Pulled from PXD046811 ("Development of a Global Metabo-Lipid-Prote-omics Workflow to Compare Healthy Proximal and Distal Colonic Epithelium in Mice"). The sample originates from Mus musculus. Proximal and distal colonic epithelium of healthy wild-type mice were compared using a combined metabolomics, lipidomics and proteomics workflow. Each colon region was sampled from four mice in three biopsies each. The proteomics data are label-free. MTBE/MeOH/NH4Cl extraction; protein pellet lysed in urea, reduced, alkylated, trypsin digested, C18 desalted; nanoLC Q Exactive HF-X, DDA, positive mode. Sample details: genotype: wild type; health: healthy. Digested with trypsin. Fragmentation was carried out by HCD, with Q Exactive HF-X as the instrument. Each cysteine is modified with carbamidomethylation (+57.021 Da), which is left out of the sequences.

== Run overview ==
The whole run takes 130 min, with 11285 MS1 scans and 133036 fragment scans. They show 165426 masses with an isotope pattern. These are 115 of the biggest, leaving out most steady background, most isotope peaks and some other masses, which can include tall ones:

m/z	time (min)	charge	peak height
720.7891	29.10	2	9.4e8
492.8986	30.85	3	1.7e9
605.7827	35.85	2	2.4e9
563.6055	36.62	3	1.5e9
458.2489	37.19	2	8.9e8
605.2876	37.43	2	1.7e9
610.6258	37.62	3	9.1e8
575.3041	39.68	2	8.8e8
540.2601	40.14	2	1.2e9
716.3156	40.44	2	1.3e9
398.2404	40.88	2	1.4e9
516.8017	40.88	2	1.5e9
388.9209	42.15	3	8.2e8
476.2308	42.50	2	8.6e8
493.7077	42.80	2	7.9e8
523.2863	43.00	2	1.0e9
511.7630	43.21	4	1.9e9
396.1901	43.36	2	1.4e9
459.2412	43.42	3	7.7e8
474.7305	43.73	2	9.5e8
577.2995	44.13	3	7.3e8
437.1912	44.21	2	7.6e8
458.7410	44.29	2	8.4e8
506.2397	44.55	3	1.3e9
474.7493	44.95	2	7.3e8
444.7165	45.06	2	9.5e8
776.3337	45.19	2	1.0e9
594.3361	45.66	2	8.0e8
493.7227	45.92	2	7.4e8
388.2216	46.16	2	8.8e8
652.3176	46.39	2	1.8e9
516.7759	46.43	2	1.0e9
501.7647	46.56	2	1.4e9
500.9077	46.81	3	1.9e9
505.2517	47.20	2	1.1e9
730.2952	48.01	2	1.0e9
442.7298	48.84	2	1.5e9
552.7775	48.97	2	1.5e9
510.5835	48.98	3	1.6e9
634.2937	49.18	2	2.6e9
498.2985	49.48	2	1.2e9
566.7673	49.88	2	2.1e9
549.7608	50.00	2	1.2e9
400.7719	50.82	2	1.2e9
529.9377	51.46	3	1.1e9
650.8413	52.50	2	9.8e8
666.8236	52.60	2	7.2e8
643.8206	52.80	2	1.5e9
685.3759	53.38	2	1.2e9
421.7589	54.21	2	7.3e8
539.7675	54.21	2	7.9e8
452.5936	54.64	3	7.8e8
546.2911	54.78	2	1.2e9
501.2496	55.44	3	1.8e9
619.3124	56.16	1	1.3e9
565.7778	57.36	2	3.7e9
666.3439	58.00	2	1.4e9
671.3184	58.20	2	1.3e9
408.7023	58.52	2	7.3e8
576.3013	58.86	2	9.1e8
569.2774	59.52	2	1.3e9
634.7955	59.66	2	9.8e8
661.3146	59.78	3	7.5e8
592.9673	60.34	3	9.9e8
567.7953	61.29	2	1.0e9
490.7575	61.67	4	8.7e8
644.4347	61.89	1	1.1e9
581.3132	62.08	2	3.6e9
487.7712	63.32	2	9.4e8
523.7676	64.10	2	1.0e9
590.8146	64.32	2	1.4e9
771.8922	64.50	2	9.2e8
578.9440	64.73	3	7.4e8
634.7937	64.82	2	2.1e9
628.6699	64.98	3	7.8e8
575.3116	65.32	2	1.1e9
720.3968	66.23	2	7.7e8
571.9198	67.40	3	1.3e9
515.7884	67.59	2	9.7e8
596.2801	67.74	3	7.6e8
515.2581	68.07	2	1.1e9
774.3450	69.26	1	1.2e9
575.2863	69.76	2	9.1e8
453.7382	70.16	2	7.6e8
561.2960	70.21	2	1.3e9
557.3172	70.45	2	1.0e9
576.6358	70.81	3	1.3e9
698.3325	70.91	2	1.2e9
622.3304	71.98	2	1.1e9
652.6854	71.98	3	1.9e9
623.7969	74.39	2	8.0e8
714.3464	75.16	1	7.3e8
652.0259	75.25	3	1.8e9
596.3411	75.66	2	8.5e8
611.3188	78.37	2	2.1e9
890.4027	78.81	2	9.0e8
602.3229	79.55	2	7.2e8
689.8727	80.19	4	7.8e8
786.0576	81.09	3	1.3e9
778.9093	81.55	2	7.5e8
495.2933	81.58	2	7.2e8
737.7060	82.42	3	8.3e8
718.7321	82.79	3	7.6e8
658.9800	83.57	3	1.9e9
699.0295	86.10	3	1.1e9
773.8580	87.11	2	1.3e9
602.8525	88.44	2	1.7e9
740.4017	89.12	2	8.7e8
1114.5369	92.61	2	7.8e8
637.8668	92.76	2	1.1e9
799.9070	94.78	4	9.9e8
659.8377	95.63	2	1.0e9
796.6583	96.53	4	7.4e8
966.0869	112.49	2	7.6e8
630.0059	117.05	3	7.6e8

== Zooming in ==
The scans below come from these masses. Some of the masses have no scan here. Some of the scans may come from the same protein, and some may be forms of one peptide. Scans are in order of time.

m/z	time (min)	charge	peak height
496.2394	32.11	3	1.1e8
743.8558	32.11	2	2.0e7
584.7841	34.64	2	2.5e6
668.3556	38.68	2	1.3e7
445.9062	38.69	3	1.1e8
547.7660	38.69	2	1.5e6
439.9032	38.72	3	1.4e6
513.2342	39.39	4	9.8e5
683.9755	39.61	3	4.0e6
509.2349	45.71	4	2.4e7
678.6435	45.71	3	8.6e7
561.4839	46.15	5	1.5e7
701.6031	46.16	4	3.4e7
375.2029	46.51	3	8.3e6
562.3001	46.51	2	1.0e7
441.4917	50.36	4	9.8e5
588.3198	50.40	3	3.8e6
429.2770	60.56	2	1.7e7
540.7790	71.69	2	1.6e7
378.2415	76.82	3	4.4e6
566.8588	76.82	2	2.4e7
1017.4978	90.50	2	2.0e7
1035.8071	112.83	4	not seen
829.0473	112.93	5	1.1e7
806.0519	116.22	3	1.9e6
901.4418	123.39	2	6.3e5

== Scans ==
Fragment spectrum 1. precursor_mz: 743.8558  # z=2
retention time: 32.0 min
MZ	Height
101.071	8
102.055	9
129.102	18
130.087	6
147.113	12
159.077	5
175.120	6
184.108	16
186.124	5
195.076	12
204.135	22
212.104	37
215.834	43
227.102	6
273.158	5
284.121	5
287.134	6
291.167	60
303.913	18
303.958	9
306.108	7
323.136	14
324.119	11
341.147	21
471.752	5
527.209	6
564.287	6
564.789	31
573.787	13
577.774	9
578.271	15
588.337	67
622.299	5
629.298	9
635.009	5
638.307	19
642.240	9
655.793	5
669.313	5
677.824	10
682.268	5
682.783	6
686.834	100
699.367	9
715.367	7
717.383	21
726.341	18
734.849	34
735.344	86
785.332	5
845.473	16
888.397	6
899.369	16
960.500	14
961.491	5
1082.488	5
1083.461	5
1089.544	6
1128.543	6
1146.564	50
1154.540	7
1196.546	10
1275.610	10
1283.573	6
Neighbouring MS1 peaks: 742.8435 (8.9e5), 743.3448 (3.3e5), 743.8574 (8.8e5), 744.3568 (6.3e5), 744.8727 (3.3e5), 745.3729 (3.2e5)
Putative peptide: NPEGEDKEPSISGK (0.99)
Source protein: Protein-glutamine gamma-glutamyltransferase E (Tgm3, Q08189)
Interpreted peaks: imm(E) = 102.06; y1-H2O = 129.10; y1-NH3 = 130.09; y1 = 147.11; a2 = 184.11; y2-H2O = 186.12; b2-NH3 = 195.08; y2 = 204.14; b2 = 212.10; int. PE = 227.10; y3-H2O = 273.16; y3 = 291.17; b3-H2O = 323.14; b3-NH3 = 324.12; b3 = 341.15; y9-H2O++ = 471.75; b5 = 527.21; y11++ = 573.79; y6 = 588.34; y12-H2O++ = 629.30; y12++ = 638.31; b6 = 642.24; y13-H2O++ = 677.82; y13++ = 686.83; y7-H2O = 699.37; y7 = 717.38; precursor-H2O++ = 734.85; precursor-NH3++ = 735.34; y8 = 845.47; b8 = 899.37; y9 = 960.50; b10 = 1083.46; y10 = 1089.54; y11 = 1146.56; b11 = 1196.55; y12 = 1275.61; b12 = 1283.57

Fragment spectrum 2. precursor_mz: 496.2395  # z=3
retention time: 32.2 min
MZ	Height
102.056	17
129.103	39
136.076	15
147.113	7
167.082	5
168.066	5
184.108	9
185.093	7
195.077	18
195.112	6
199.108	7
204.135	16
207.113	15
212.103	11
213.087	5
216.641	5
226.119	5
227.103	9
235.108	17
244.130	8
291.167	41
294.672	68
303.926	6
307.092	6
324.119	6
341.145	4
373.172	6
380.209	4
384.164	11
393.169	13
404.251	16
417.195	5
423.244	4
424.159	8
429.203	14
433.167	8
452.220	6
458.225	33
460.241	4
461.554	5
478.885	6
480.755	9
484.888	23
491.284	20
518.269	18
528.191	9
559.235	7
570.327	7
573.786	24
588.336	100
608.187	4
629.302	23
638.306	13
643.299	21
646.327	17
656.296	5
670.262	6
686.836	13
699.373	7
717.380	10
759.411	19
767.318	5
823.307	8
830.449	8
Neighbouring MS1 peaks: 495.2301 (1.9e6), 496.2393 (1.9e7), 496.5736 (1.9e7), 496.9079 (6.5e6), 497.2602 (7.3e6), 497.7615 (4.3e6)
The same neutral mass as scan 1, at another charge and at about the same time. The peaks in common include scan 1's y1, y2, y3, y6, y7, y11++, y12++ and y13++.
Putative peptide: NPEGEDKEPSISGK (0.99)
Source protein: Protein-glutamine gamma-glutamyltransferase E (Tgm3, Q08189)
Interpreted peaks: imm(E) = 102.06; y1-H2O = 129.10; y1 = 147.11; int. PS-H2O = 167.08; a2 = 184.11; int. PS = 185.09; b2-NH3 = 195.08; int. PE-CO = 199.11; y2 = 204.14; b2 = 212.10; int. PE = 227.10; int. DK = 244.13; y3 = 291.17; y6++ = 294.67; b3-NH3 = 324.12; b3 = 341.15; int. EDK = 373.17; y4 = 404.25; y8++ = 423.24; y13+++ = 458.23; y9++ = 480.76; y5 = 491.28; int. PEGED = 528.19; y6-H2O = 570.33; y11++ = 573.79; y6 = 588.34; y12-H2O++ = 629.30; y12++ = 638.31; y13++ = 686.84; y7-H2O = 699.37; y7 = 717.38

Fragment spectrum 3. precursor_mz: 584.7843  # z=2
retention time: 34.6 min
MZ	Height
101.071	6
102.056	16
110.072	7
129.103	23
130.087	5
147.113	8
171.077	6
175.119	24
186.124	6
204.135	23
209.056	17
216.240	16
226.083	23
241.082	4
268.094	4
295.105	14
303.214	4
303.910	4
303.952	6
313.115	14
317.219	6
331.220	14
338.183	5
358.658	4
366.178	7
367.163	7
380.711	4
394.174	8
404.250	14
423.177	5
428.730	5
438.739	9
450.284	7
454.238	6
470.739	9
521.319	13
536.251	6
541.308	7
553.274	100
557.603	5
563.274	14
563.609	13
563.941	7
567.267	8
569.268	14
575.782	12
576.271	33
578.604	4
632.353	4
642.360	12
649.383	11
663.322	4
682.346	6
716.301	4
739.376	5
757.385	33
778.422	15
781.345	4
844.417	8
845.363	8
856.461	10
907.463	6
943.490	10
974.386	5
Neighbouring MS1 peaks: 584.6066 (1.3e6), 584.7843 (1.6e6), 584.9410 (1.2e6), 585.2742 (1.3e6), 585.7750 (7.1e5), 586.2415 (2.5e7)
Putative peptide: [-17.0265]-QNSVDTHSIGK (0.99)
Source protein: Protein-glutamine gamma-glutamyltransferase E (Tgm3, Q08189)
Interpreted peaks: imm(Q) = 101.07; imm(H) = 110.07; y1-H2O = 129.10; y1-NH3 = 130.09; y1 = 147.11; y2-H2O = 186.12; y2 = 204.14; b2-NH3 = 209.06; b2 = 226.08; b3-H2O = 295.11; b3 = 313.12; y3 = 317.22; int. HSI = 338.18; b4-H2O = 394.17; y4 = 404.25; y8++ = 428.73; y5 = 541.31; precursor-H2O++ = 575.78; precursor-NH3++ = 576.27; y6 = 642.36; y7-H2O = 739.38; y7 = 757.39; y8 = 856.46; y9 = 943.49
Probable second peptide in the scan: RPAEDM[+15.9949]EEEQAFKR (3+, m/z 584.61): y1 = 175.12; y2 = 303.21; y3 = 450.28; b4 = 454.24; y4 = 521.32; b5 = 569.27; y5 = 649.38; b6 = 716.30; y6 = 778.42; y7 = 907.46; b8 = 974.39

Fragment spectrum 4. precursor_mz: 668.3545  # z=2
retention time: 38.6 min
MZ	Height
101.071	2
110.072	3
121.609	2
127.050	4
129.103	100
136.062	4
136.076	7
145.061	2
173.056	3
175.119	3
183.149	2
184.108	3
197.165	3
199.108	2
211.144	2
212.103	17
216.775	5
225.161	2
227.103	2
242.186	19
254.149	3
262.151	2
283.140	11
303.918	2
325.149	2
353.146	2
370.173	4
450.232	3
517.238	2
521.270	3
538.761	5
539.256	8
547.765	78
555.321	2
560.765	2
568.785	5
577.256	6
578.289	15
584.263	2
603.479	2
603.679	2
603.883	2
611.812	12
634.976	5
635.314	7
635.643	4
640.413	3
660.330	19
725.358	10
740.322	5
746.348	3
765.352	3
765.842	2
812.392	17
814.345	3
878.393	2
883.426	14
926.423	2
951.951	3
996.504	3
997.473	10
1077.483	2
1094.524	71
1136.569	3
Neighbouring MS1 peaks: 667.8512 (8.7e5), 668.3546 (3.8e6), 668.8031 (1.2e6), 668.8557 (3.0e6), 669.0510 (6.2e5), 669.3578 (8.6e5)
Putative peptide: LKPNASFGATSSR (0.99)
Source protein: Protein-glutamine gamma-glutamyltransferase E (Tgm3, Q08189)
Interpreted peaks: y1 = 175.12; int. PN-CO = 184.11; int. PN = 212.10; b2-NH3 = 225.16; b2 = 242.19; y2 = 262.15; int. PNA = 283.14; int. PNAS = 370.17; y4 = 450.23; int. PNASF = 517.24; y5 = 521.27; y11-H2O++ = 538.76; y11-NH3++ = 539.26; y11++ = 547.77; y6 = 578.29; y12++ = 611.81; y7 = 725.36; y8 = 812.39; y9 = 883.43; y10 = 997.47; y11 = 1094.52

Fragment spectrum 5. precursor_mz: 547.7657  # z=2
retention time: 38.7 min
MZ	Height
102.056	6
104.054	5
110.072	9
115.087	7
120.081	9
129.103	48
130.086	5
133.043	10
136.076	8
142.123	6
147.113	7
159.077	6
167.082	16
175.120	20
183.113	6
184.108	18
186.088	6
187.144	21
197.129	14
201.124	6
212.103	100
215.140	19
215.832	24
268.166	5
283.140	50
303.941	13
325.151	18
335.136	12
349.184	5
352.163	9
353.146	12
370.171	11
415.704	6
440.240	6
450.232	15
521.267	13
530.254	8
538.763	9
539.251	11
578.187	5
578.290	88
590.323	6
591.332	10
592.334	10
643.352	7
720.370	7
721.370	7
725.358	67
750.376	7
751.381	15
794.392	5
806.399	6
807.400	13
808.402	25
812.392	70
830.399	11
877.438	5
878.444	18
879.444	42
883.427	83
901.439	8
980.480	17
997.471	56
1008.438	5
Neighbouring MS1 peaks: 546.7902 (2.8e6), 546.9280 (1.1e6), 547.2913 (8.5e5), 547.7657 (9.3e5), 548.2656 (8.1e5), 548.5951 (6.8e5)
Relative to scan 4, this peptide measures about 241.18 Da lighter. Recurring here: scan 4's y1, y4, y5, y6, y7, y8, y9 and y10.
Putative peptide: PNASFGATSSR (0.99)
Source protein: Protein-glutamine gamma-glutamyltransferase E (Tgm3, Q08189)
Interpreted peaks: imm(F) = 120.08; int. AS = 159.08; y1 = 175.12; a2 = 184.11; int. NA = 186.09; b2 = 212.10; b3 = 283.14; y3 = 349.18; b4-H2O = 352.16; b4-NH3 = 353.15; b4 = 370.17; y4 = 450.23; y5 = 521.27; precursor-H2O++ = 538.76; precursor-NH3++ = 539.25; y6 = 578.29; y7 = 725.36; y8 = 812.39; y9 = 883.43; y10 = 997.47

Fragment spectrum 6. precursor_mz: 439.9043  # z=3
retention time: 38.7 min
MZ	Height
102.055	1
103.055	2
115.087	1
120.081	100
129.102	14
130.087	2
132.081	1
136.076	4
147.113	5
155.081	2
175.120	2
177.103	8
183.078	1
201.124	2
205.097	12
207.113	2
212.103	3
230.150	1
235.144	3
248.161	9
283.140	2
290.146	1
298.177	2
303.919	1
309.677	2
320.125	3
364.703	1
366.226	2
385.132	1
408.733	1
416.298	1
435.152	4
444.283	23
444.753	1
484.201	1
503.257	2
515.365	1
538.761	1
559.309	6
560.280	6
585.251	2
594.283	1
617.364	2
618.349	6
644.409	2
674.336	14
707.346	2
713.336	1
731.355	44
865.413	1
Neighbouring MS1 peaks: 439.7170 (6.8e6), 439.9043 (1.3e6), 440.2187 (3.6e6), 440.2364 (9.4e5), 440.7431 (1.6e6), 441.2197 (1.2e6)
Putative peptide: LKPNASFGATSS[-18.0106]R (0.20); LKPNASFGATS[-18.0106]SR (0.20); LKPNASFGAT[-18.0106]SSR (0.20)
Too few site-determining ions to place the modification firmly.
Source protein: Protein-glutamine gamma-glutamyltransferase E (Tgm3, Q08189), if the peptide is right
Interpreted peaks, taking the likeliest candidate: imm(F) = 120.08; y1 = 175.12; int. PNA = 283.14; y5 = 503.26; y11++ = 538.76; y6 = 560.28; y7 = 707.35; y9 = 865.41

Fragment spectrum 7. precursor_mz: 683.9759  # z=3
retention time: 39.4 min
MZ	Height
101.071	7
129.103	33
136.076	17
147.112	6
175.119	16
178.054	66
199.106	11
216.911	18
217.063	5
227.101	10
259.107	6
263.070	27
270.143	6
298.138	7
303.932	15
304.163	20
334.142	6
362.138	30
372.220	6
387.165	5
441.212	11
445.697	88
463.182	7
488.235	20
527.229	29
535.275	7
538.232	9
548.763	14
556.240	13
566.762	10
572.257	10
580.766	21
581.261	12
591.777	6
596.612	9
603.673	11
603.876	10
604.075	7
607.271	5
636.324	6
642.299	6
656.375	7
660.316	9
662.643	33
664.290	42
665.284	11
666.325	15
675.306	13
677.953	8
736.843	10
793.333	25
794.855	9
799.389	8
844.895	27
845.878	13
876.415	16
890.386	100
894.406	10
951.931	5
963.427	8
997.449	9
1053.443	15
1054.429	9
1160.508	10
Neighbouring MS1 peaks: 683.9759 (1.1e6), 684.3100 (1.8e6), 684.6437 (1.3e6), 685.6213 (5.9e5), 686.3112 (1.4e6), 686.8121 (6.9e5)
Putative peptide: M[+15.9949]DVTDKYKYPEGSSEER (0.99)
Source protein: Protein-glutamine gamma-glutamyltransferase E (Tgm3, Q08189)
Interpreted peaks: imm(Y) = 136.08; y1 = 175.12; int. PE-CO = 199.11; int. PE = 227.10; b2 = 263.07; b3-CH4SO = 298.14; y2 = 304.16; a3 = 334.14; b3 = 362.14; y8++ = 445.70; b4 = 463.18; y9++ = 527.23; b9-NH3++ = 572.26; b9++ = 580.77; y5 = 607.27; precursor-CH4SO+++ = 662.64; y6 = 664.29; y12++ = 736.84; y7 = 793.33; y14++ = 844.90; y8 = 890.39; y16++ = 951.93; b8 = 997.45; y9 = 1053.44

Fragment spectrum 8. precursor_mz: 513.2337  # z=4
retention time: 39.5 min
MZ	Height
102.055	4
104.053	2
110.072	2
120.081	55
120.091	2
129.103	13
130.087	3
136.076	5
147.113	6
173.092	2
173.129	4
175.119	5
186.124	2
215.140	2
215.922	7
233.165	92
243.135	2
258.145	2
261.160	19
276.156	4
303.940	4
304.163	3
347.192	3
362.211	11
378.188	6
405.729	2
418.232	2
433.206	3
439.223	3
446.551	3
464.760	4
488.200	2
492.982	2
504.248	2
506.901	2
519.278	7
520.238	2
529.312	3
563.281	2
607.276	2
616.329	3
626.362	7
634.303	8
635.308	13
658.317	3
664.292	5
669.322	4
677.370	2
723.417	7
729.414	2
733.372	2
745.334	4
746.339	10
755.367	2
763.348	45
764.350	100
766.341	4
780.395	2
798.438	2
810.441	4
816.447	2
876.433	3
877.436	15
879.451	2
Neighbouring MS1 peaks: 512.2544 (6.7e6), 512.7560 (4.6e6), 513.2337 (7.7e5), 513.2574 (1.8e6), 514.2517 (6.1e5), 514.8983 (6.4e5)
Same neutral mass as scan 7, in a different charge state and at about the same time. The peaks in common include that scan's y1, y2, y5 and y6.
Putative peptide: M[+15.9949]DVTDKYKYPEGSSEER (0.90)
Source protein: Protein-glutamine gamma-glutamyltransferase E (Tgm3, Q08189)
Interpreted peaks: imm(E) = 102.06; imm(M) = 104.05; imm(Y) = 136.08; y1 = 175.12; y2 = 304.16; y3 = 433.21; y4 = 520.24; y5 = 607.28; y6 = 664.29
Probable second peptide in the scan: FIEDTAAEK (2+, m/z 512.25): y1 = 147.11; b2 = 261.16; y2 = 276.16; y3 = 347.19; y4 = 418.23; y5 = 519.28; y6 = 634.30; y7 = 763.35; y8 = 876.43

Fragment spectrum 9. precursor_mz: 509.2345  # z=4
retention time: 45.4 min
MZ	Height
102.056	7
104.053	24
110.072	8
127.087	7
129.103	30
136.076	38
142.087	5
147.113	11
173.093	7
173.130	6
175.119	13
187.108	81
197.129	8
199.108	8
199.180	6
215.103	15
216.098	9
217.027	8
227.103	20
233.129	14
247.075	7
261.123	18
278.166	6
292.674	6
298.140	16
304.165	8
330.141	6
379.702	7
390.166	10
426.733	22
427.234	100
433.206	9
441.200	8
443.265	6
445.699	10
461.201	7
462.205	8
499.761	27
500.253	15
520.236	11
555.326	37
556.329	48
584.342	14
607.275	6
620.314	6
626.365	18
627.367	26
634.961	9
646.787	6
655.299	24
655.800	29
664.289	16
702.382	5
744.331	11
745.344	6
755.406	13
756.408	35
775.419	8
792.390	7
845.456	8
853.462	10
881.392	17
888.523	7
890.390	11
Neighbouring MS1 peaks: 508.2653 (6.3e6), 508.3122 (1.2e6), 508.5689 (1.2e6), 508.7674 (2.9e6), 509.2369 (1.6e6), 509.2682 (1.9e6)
Against scan 8, this peptide measures about 16.00 Da lighter. Shared peaks include that scan's y1, y2, y3, y4, y5 and y6.
Putative peptide: MDVTDKYKYPEGSSEER (0.99)
Source protein: Protein-glutamine gamma-glutamyltransferase E (Tgm3, Q08189)
Interpreted peaks: imm(E) = 102.06; imm(M) = 104.05; imm(Y) = 136.08; y1 = 175.12; b2 = 247.08; y2 = 304.17; y3 = 433.21; y8++ = 445.70; y4 = 520.24; y5 = 607.28; y16+++ = 634.96; y6 = 664.29; y8 = 890.39
Probable second peptide in the scan: YPEAPPSVR (2+, m/z 508.26): b2 = 261.12; b3 = 390.17; b4 = 461.20; y5 = 555.33; y6 = 626.37; y7 = 755.41

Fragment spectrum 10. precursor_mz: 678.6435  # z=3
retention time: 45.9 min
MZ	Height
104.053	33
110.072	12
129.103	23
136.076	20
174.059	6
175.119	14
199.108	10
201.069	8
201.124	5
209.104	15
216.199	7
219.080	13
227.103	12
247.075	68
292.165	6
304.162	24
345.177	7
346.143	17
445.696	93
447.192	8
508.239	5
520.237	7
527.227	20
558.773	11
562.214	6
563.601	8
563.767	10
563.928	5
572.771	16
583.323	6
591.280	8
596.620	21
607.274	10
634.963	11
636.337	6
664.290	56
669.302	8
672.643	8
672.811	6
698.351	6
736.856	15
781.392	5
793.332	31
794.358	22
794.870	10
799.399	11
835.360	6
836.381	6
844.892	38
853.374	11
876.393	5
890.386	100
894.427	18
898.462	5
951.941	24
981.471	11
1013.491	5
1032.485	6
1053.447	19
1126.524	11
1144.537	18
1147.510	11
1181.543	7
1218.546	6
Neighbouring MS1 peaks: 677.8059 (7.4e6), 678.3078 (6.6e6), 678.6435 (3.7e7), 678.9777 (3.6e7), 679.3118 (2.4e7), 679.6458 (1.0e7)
The same neutral mass as scan 9, at another charge and at about the same time. Shared peaks include that scan's y1, y2, y4, y5, y6, y8, y8++ and y16+++.
Putative peptide: MDVTDKYKYPEGSSEER (0.99)
Source protein: Protein-glutamine gamma-glutamyltransferase E (Tgm3, Q08189)
Interpreted peaks: imm(M) = 104.05; imm(Y) = 136.08; y1 = 175.12; int. PE-CO = 199.11; int. VT = 201.12; a2 = 219.08; int. PE = 227.10; b2 = 247.08; int. KY = 292.17; y2 = 304.16; int. TDK = 345.18; b3 = 346.14; y8++ = 445.70; b4 = 447.19; int. TDKY = 508.24; y4 = 520.24; y9++ = 527.23; b5 = 562.21; y14+++ = 563.60; b9-H2O++ = 563.77; b9++ = 572.77; int. KYKY = 583.32; y10++ = 591.28; y15+++ = 596.62; y5 = 607.27; y16+++ = 634.96; y6 = 664.29; precursor-H2O+++ = 672.64; y11++ = 672.81; y12++ = 736.86; y7 = 793.33; b7-H2O = 835.36; y14-NH3++ = 836.38; y14++ = 844.89; b7 = 853.37; y8 = 890.39; y15++ = 894.43; y16++ = 951.94; b8 = 981.47; y9 = 1053.45; b9-H2O = 1126.52; b9 = 1144.54; y10 = 1181.54

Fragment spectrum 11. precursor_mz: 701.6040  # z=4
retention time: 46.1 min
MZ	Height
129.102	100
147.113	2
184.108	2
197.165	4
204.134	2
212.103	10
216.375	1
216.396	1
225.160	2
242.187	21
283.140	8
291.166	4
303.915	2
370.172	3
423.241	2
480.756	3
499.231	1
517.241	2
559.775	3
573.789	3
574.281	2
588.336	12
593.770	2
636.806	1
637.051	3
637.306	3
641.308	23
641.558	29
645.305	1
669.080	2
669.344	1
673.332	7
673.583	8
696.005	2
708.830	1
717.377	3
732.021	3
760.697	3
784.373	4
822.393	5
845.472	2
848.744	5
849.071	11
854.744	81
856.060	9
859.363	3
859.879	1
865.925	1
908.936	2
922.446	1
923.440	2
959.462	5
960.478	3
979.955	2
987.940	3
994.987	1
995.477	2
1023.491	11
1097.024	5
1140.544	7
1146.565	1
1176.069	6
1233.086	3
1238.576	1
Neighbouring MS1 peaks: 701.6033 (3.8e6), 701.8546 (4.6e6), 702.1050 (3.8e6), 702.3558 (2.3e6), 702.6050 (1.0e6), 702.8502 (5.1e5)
Against scan 1, this peptide measures about 1316.69 Da heavier. Shared peaks include scan 1's y1, y2, y3, y6, y7, y8, y11 and y11++.
Putative peptide: LKPNASFGATSSRNPEGEDKEPSISGK (0.99)
Source protein: Protein-glutamine gamma-glutamyltransferase E (Tgm3, Q08189)
Interpreted peaks: y1-H2O = 129.10; y1 = 147.11; int. PN-CO = 184.11; y2 = 204.13; int. PN = 212.10; b2-NH3 = 225.16; b2 = 242.19; int. PNA = 283.14; y3 = 291.17; int. PNAS = 370.17; y8++ = 423.24; y9++ = 480.76; int. PNASF = 517.24; y11++ = 573.79; y6 = 588.34; y25++++ = 641.31; y25++++ M+1 = 641.56; y26++++ = 673.33; y26++++ M+1 = 673.58; y7 = 717.38; y22+++ = 760.70; y23+++ = 784.37; y24+++ = 822.39; y8 = 845.47; y25+++ = 854.74; y17++ = 908.94; b18++ = 922.45; y18++ = 959.46; b19++ = 979.96; y19++ = 994.99; y20++ = 1023.49; y21++ = 1097.02; y22++ = 1140.54; y11 = 1146.57; y23++ = 1176.07; y24++ = 1233.09

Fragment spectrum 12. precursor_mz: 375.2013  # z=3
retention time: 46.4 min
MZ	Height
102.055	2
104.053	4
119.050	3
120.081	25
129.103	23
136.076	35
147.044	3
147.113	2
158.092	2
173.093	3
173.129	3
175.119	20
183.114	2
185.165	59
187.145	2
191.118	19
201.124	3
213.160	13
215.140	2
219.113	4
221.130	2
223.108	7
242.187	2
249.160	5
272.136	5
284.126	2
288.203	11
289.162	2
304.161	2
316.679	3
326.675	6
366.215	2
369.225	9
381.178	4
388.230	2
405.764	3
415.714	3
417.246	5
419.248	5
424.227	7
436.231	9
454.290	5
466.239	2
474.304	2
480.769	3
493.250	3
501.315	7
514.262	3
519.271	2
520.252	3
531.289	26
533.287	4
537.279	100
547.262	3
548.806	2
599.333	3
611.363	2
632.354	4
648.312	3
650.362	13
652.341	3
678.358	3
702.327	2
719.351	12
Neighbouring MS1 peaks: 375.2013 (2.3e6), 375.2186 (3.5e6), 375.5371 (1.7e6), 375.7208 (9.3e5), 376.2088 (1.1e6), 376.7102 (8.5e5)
Putative peptide: YLKADNMIR (0.99)
Source protein: Protein-glutamine gamma-glutamyltransferase E (Tgm3, Q08189)
Interpreted peaks: imm(M) = 104.05; imm(Y) = 136.08; y1-NH3 = 158.09; y1 = 175.12; a2 = 249.16; y2 = 288.20; y7-NH3++ = 415.71; y3 = 419.25; y7++ = 424.23; b8-H2O++ = 466.24; y8++ = 480.77; y4 = 533.29; y5 = 648.31; y6-NH3 = 702.33; y6 = 719.35

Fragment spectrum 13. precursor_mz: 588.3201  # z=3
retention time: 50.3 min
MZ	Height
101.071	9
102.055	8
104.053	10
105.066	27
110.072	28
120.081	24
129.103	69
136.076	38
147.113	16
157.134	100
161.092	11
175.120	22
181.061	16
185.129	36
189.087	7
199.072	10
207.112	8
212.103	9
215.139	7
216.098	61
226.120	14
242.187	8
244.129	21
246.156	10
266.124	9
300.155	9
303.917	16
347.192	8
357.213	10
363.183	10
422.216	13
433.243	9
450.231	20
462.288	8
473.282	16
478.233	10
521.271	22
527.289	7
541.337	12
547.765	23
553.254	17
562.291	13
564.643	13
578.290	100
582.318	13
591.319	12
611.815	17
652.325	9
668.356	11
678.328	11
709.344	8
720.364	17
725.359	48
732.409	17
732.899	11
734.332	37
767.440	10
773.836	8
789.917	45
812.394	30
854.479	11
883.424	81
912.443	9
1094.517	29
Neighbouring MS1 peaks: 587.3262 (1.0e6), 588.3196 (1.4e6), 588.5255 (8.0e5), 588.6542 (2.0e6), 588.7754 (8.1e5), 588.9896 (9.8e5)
Against scan 4, the neutral mass is about 427.24 Da heavier. The peaks in common include that scan's y5, y6, y7, y8, y9, y11, y11++ and y12++.
Putative peptide: ALDKLKPNASFGATSSR (0.99)
Source protein: Protein-glutamine gamma-glutamyltransferase E (Tgm3, Q08189)
Interpreted peaks: imm(F) = 120.08; a2 = 157.13; int. TS-CO = 161.09; y1 = 175.12; b2 = 185.13; int. TS = 189.09; int. PN = 212.10; int. KL = 242.19; int. DK = 244.13; b3 = 300.16; int. LDK = 357.21; y7++ = 363.18; y4 = 450.23; y5 = 521.27; b5 = 541.34; y11++ = 547.77; y16+++ = 564.64; y6 = 578.29; precursor-H2O+++ = 582.32; y12++ = 611.82; y13++ = 668.36; y7 = 725.36; y14++ = 732.41; y15++ = 789.92; y8 = 812.39; y9 = 883.42; y11 = 1094.52
Probable second peptide in the scan: HQGVMVGMGQKDSYVGDEAQSK (4+, m/z 588.52): y1 = 147.11; b2 = 266.12; b4 = 422.22; y4 = 433.24; b5 = 553.25; b6 = 652.33; b7 = 709.34; y7 = 734.33

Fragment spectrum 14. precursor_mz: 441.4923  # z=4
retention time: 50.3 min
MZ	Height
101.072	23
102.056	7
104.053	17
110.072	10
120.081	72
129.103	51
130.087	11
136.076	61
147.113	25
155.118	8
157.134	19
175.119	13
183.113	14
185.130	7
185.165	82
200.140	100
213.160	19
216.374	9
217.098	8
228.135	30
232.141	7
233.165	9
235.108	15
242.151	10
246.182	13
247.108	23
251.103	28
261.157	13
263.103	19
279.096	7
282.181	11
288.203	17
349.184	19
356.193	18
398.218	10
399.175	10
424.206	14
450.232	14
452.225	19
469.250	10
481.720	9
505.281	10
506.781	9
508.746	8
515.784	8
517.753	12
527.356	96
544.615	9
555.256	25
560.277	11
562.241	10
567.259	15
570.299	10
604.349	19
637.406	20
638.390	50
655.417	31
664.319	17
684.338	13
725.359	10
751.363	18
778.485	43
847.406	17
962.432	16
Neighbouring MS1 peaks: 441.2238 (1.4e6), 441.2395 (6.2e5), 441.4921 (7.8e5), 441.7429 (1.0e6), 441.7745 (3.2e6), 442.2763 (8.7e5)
The same neutral mass as scan 13, in a different charge state and at about the same time. Shared peaks include scan 13's b2, y1, y4 and y7.
Putative peptide: ALDKLKPNASFGATSSR (0.90)
Source protein: Protein-glutamine gamma-glutamyltransferase E (Tgm3, Q08189)
Interpreted peaks: imm(F) = 120.08; a2 = 157.13; y1 = 175.12; b2 = 185.13; y3 = 349.18; y4 = 450.23; y6-H2O = 560.28; y7 = 725.36
Probable second peptide in the scan: VIFDYNTAHNK (3+, m/z 441.22): y1 = 147.11; b2 = 213.16; y2 = 261.16; y3 = 398.22; y4 = 469.25; y5 = 570.30; y7 = 847.41; y8 = 962.43

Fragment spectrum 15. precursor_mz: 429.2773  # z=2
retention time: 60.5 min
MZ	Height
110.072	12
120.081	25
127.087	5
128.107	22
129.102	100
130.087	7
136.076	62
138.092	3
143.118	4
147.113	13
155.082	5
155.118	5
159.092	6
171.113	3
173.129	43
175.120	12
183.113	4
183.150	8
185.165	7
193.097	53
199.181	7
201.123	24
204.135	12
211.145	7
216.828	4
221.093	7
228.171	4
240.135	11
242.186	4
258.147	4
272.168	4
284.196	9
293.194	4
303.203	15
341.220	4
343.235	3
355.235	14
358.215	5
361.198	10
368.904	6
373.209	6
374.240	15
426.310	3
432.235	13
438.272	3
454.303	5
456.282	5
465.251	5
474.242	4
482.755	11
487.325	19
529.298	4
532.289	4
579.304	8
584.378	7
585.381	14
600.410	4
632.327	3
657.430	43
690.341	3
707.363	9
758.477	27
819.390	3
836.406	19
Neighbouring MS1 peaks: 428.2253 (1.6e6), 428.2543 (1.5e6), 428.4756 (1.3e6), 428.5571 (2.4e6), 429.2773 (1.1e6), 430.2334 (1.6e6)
Putative peptide: VTGILAVGK (0.99)
Source protein: Protein-glutamine gamma-glutamyltransferase E (Tgm3, Q08189)
Interpreted peaks: y1-H2O = 129.10; y1-NH3 = 130.09; y1 = 147.11; a2 = 173.13; b2-H2O = 183.11; b2 = 201.12; y2 = 204.14; b3-H2O = 240.14; b3 = 258.15; int. GIL = 284.20; y3 = 303.20; int. LAVG = 341.22; int. GILA = 355.24; y4 = 374.24; y5 = 487.33; y6 = 600.41; y7 = 657.43; y8 = 758.48
Probable second peptide in the scan: GYVKEQFAWR (3+, m/z 428.56): y1 = 175.12; b2 = 221.09; y2 = 361.20; y3 = 432.24; y4 = 579.30; y5 = 707.36; y6 = 836.41

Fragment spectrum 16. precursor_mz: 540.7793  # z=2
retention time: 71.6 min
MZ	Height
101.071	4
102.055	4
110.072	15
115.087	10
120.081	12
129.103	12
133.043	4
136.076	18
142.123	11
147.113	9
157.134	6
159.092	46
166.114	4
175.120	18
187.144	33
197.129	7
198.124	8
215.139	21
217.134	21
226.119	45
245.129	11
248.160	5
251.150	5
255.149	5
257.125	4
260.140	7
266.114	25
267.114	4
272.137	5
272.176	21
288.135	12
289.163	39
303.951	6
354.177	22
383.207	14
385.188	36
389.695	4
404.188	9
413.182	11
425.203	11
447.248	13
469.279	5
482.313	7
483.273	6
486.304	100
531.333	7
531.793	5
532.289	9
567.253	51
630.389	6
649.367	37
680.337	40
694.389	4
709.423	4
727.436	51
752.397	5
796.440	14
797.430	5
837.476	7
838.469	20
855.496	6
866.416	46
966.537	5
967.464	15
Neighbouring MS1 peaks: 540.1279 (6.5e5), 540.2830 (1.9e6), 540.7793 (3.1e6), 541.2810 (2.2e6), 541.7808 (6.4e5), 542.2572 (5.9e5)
Putative peptide: ITWIYN[+0.9840]NR (0.99)
Source protein: Protein-glutamine gamma-glutamyltransferase E (Tgm3, Q08189)
Interpreted peaks: imm(Y) = 136.08; imm(W) = 159.09; y1 = 175.12; a2 = 187.14; b2-H2O = 197.13; b2 = 215.14; y2-NH3 = 272.14; y2 = 289.16; b3-H2O = 383.21; y3 = 404.19; y6-NH3++ = 425.20; y4 = 567.25; y5 = 680.34; y6 = 866.42; y7 = 967.46

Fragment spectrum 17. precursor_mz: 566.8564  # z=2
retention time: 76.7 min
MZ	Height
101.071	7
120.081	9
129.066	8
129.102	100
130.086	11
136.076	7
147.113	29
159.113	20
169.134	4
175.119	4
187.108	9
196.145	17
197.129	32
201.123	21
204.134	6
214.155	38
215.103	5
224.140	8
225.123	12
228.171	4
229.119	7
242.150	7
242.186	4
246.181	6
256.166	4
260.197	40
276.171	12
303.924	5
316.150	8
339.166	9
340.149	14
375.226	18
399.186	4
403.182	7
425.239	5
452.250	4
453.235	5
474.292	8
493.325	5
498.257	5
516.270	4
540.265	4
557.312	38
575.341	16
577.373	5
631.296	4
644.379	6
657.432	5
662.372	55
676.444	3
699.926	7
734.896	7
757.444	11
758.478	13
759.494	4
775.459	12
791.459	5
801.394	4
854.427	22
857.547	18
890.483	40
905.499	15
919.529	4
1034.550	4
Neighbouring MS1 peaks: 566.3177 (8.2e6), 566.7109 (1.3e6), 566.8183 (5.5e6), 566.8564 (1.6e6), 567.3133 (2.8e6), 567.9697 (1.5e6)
Compared with scan 15, the neutral mass is about 275.16 Da heavier. Shared peaks include that scan's y1, y2, y7 and y8.
Putative peptide: FKVTGILAVGK (0.90)
Source protein: Protein-glutamine gamma-glutamyltransferase E (Tgm3, Q08189)
Interpreted peaks: imm(F) = 120.08; y1-H2O = 129.10; y1-NH3 = 130.09; y1 = 147.11; y2-NH3 = 187.11; y2 = 204.13; b2 = 276.17; y10++ = 493.33; y7 = 657.43; y8 = 758.48; y9 = 857.55
Probable second peptide in the scan: QIDLSTVDLK (2+, m/z 566.32): b2 = 242.15; y2 = 260.20; y3 = 375.23; y4 = 474.29; y5 = 575.34; y6 = 662.37; y7 = 775.46; y8 = 890.48

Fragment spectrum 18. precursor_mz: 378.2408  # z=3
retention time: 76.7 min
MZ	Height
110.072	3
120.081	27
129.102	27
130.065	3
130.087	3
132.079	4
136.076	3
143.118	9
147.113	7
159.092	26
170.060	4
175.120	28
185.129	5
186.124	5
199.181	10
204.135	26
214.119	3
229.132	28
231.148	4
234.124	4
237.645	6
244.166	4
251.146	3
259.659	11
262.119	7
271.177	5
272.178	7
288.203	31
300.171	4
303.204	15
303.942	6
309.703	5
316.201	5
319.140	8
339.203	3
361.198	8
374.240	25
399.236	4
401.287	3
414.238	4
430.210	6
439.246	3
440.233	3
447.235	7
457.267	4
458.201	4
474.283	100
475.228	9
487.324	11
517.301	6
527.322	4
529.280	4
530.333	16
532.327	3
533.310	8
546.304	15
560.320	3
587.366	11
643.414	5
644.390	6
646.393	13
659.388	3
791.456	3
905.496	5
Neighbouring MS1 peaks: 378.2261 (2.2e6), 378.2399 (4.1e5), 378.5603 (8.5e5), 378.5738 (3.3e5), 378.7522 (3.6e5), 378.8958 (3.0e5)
Compared with scan 15, this peptide measures about 275.16 Da heavier. Shared peaks include that scan's y1, y2, y3, y4 and y5. Shifted by that mass: scan 15's b3 to 533.31 (b5 here).
Putative peptide: FKVTGILAVGK (0.99)
Source protein: Protein-glutamine gamma-glutamyltransferase E (Tgm3, Q08189)
Interpreted peaks: imm(F) = 120.08; y1-H2O = 129.10; y1-NH3 = 130.09; y1 = 147.11; y2-H2O = 186.12; y2 = 204.14; y5++ = 244.17; y3 = 303.20; y4 = 374.24; y5 = 487.32; b5 = 533.31; b6 = 646.39
Probable second peptide in the scan: VKNFGIWLR (3+, m/z 378.23): y1 = 175.12; y2 = 288.20; y3 = 474.28; b5 = 546.30; y4 = 587.37; y5 = 644.39; b6 = 659.39; y6 = 791.46; y7 = 905.50

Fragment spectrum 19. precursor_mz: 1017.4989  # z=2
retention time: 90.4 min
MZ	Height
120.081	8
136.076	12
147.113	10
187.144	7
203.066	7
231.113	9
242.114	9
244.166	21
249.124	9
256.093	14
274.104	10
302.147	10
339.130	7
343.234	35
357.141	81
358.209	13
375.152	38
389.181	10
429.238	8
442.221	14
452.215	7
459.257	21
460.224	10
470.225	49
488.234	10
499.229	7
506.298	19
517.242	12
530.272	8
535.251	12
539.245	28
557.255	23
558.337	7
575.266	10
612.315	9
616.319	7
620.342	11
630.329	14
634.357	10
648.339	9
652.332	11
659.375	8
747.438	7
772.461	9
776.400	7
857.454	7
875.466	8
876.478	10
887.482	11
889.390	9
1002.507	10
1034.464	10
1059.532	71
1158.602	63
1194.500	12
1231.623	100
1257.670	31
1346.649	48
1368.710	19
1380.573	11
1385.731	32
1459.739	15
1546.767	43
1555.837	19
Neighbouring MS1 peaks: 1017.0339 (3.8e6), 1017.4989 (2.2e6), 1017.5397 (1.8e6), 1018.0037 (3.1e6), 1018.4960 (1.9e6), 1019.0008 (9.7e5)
Putative peptide: DSATISLDPEEEIQYPVK (0.99)
Source protein: Protein-glutamine gamma-glutamyltransferase E (Tgm3, Q08189)
Interpreted peaks: imm(Y) = 136.08; y1 = 147.11; b2 = 203.07; b3-H2O = 256.09; b3 = 274.10; y3 = 343.23; b4-H2O = 357.14; b4 = 375.15; int. QYP = 389.18; int. ISLD = 429.24; b5-H2O = 470.23; b5 = 488.23; y4 = 506.30; b6-H2O = 557.26; b6 = 575.27; y10++ = 616.32; y5 = 634.36; y6 = 747.44; y7 = 876.48; y10 = 1231.62; y11 = 1346.65; y12 = 1459.74; y13 = 1546.77

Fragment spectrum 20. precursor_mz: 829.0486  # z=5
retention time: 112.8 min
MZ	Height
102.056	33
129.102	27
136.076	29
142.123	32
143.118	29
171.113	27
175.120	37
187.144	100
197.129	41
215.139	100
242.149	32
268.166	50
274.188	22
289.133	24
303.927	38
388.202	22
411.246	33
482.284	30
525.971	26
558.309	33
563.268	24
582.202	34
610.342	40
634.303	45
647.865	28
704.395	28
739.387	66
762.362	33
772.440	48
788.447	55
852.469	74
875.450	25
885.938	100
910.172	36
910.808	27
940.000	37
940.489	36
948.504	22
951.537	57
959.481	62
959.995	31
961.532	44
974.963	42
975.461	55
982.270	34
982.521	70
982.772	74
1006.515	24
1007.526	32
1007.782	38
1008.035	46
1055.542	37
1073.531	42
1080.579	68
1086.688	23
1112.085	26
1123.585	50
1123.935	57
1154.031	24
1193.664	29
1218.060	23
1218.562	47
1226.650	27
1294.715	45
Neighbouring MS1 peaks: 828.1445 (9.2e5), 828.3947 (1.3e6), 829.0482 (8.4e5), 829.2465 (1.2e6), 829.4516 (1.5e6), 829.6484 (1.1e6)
Putative peptide: ITAVCKVPDEAEVVVERDVILDNPALTLEVLEQAHVR via the M+1 peak (0.95)
Source protein: Protein-glutamine gamma-glutamyltransferase E (Tgm3, Q08189)
Interpreted peaks: imm(E) = 102.06; int. AV-CO = 143.12; int. AV = 171.11; y1 = 175.12; a2 = 187.14; b2-H2O = 197.13; b2 = 215.14; b3-H2O = 268.17; y2 = 274.19; int. CK = 289.13; int. VCK = 388.20; y3 = 411.25; y4 = 482.28; y14+++ = 525.97; y5 = 610.34; y11++ = 647.87; y12++ = 704.40; y6 = 739.39; b7 = 772.44; y14++ = 788.45; y7 = 852.47; y24+++ = 910.17; b17++ = 948.50; y8 = 951.54; b19++ = 1055.54; y9 = 1080.58; b20++ = 1112.09; y30+++ = 1123.59; y10 = 1193.66; y11 = 1294.72

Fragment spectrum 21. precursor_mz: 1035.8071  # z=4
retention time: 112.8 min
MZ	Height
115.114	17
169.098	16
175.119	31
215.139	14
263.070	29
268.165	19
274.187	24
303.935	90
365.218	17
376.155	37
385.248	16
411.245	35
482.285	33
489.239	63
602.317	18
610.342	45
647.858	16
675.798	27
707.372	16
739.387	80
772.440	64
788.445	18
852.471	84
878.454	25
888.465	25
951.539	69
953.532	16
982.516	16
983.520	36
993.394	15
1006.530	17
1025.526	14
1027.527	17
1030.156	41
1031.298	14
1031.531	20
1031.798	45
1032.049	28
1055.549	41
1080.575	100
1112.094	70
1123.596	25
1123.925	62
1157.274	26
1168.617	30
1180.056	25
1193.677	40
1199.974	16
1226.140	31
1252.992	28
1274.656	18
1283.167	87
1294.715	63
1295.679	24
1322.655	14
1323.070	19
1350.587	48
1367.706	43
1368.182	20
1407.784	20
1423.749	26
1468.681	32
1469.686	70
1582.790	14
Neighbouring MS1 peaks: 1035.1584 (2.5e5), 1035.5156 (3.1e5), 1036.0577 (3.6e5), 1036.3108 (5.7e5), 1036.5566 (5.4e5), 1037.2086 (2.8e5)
Putative peptide: ITAVCKVPDEAEVVVERDVILDNPALTLEVLEQAHVR (0.99)
Source protein: Protein-glutamine gamma-glutamyltransferase E (Tgm3, Q08189)
Interpreted peaks: int. PA = 169.10; y1 = 175.12; b2 = 215.14; b3-H2O = 268.17; y2 = 274.19; b4 = 385.25; y3 = 411.25; y4 = 482.29; y16+++ = 602.32; y5 = 610.34; y11++ = 647.86; y6 = 739.39; b7 = 772.44; y14++ = 788.45; y7 = 852.47; y8 = 951.54; precursor-H2O++++ = 1031.30; precursor-NH3++++ = 1031.53; b19++ = 1055.55; y9 = 1080.58; b20++ = 1112.09; y30+++ = 1123.60; y30+++ M+1 = 1123.93; b21++ = 1168.62; y10 = 1193.68; b22++ = 1226.14; b23-NH3++ = 1274.66; b23++ = 1283.17; y11 = 1294.72; y12 = 1407.78; b26++ = 1423.75

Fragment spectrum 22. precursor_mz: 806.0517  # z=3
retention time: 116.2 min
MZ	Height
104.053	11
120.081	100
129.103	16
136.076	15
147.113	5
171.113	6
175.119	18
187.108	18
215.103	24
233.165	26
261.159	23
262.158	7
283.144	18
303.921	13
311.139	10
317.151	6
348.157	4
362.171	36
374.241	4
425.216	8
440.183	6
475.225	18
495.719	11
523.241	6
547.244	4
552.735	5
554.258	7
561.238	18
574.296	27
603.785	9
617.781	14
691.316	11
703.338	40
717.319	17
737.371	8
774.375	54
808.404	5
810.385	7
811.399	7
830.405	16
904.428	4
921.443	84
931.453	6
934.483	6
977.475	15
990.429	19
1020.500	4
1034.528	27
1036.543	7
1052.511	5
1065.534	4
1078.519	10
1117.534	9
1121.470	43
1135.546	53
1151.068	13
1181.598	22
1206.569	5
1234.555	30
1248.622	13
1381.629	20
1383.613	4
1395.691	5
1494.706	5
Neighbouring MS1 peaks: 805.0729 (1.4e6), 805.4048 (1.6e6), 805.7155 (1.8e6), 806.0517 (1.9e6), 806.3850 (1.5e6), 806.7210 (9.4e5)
Putative peptide: AGDVDRNFDMIFIFAEVNADR via the M+1 peak (0.99)
Source protein: Protein-glutamine gamma-glutamyltransferase E (Tgm3, Q08189)
Interpreted peaks: imm(M) = 104.05; imm(F) = 120.08; y1 = 175.12; int. DV-CO = 187.11; int. DV = 215.10; int. IF-CO = 233.17; int. IF = 261.16; int. FAE = 348.16; b5-H2O = 440.18; y4 = 475.23; b9++ = 495.72; b10++ = 561.24; y5 = 574.30; b11++ = 617.78; b12++ = 691.32; y6 = 703.34; y7 = 774.38; y8 = 921.44; b9 = 990.43; y9 = 1034.53; b10 = 1121.47; y10 = 1181.60; b11 = 1234.56; b12 = 1381.63; b13 = 1494.71

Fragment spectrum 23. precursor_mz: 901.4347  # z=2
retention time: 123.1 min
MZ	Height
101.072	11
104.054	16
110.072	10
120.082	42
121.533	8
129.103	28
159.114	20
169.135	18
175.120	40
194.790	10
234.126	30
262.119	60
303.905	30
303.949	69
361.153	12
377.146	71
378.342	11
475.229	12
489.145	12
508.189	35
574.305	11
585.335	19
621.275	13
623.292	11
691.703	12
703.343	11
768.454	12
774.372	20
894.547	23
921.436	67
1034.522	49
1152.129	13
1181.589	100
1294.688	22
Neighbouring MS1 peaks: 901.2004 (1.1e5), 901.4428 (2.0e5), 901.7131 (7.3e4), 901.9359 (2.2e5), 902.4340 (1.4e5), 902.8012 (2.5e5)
Putative peptide: NFDMIFIFAEVNADR (0.99)
Source protein: Protein-glutamine gamma-glutamyltransferase E (Tgm3, Q08189)
Interpreted peaks: imm(M) = 104.05; imm(F) = 120.08; y1 = 175.12; a2 = 234.13; b2 = 262.12; b3 = 377.15; y4 = 475.23; b4 = 508.19; y5 = 574.31; b5 = 621.28; y6 = 703.34; y7 = 774.37; y8 = 921.44; y9 = 1034.52; y10 = 1181.59; y11 = 1294.69

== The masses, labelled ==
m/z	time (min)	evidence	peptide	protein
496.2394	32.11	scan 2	NPEGEDKEPSISGK	Tgm3
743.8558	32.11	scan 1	NPEGEDKEPSISGK	Tgm3
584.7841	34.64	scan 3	[-17.0265]-QNSVDTHSIGK	Tgm3
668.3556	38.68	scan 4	LKPNASFGATSSR	Tgm3
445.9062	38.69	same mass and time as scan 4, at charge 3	LKPNASFGATSSR	Tgm3
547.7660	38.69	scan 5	PNASFGATSSR	Tgm3
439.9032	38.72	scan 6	LKPNASFGATSS[-18.0106]R (only a guess)	Tgm3, if the peptide is right
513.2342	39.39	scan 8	M[+15.9949]DVTDKYKYPEGSSEER	Tgm3
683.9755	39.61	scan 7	M[+15.9949]DVTDKYKYPEGSSEER	Tgm3
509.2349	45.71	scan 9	MDVTDKYKYPEGSSEER	Tgm3
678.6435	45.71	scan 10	MDVTDKYKYPEGSSEER	Tgm3
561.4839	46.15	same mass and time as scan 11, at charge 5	LKPNASFGATSSRNPEGEDKEPSISGK	Tgm3
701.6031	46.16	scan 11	LKPNASFGATSSRNPEGEDKEPSISGK	Tgm3
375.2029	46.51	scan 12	YLKADNMIR	Tgm3
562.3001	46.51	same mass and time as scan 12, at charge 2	YLKADNMIR	Tgm3
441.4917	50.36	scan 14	ALDKLKPNASFGATSSR	Tgm3
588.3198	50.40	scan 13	ALDKLKPNASFGATSSR	Tgm3
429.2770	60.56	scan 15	VTGILAVGK	Tgm3
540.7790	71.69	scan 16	ITWIYN[+0.9840]NR	Tgm3
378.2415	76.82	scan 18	FKVTGILAVGK	Tgm3
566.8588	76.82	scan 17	FKVTGILAVGK	Tgm3
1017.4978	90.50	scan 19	DSATISLDPEEEIQYPVK	Tgm3
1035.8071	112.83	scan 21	ITAVCKVPDEAEVVVERDVILDNPALTLEVLEQAHVR	Tgm3
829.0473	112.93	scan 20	ITAVCKVPDEAEVVVERDVILDNPALTLEVLEQAHVR via the M+1 peak	Tgm3
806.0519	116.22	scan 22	AGDVDRNFDMIFIFAEVNADR via the M+1 peak	Tgm3
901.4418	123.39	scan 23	NFDMIFIFAEVNADR	Tgm3

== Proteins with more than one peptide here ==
- Scans 1, 2, 3, 4, 5, 7, 8, 9, 10, 11, 12, 13, 14, 15, 16, 17, 18, 19, 20, 21, 22 and 23: 15 peptides of Protein-glutamine gamma-glutamyltransferase E (Tgm3, Q08189). These scans cover residues 377-405, 411-421, 434-450, 456-497, 537-554 and 563-608 of its 693 residues. Scan 6 may belong here too.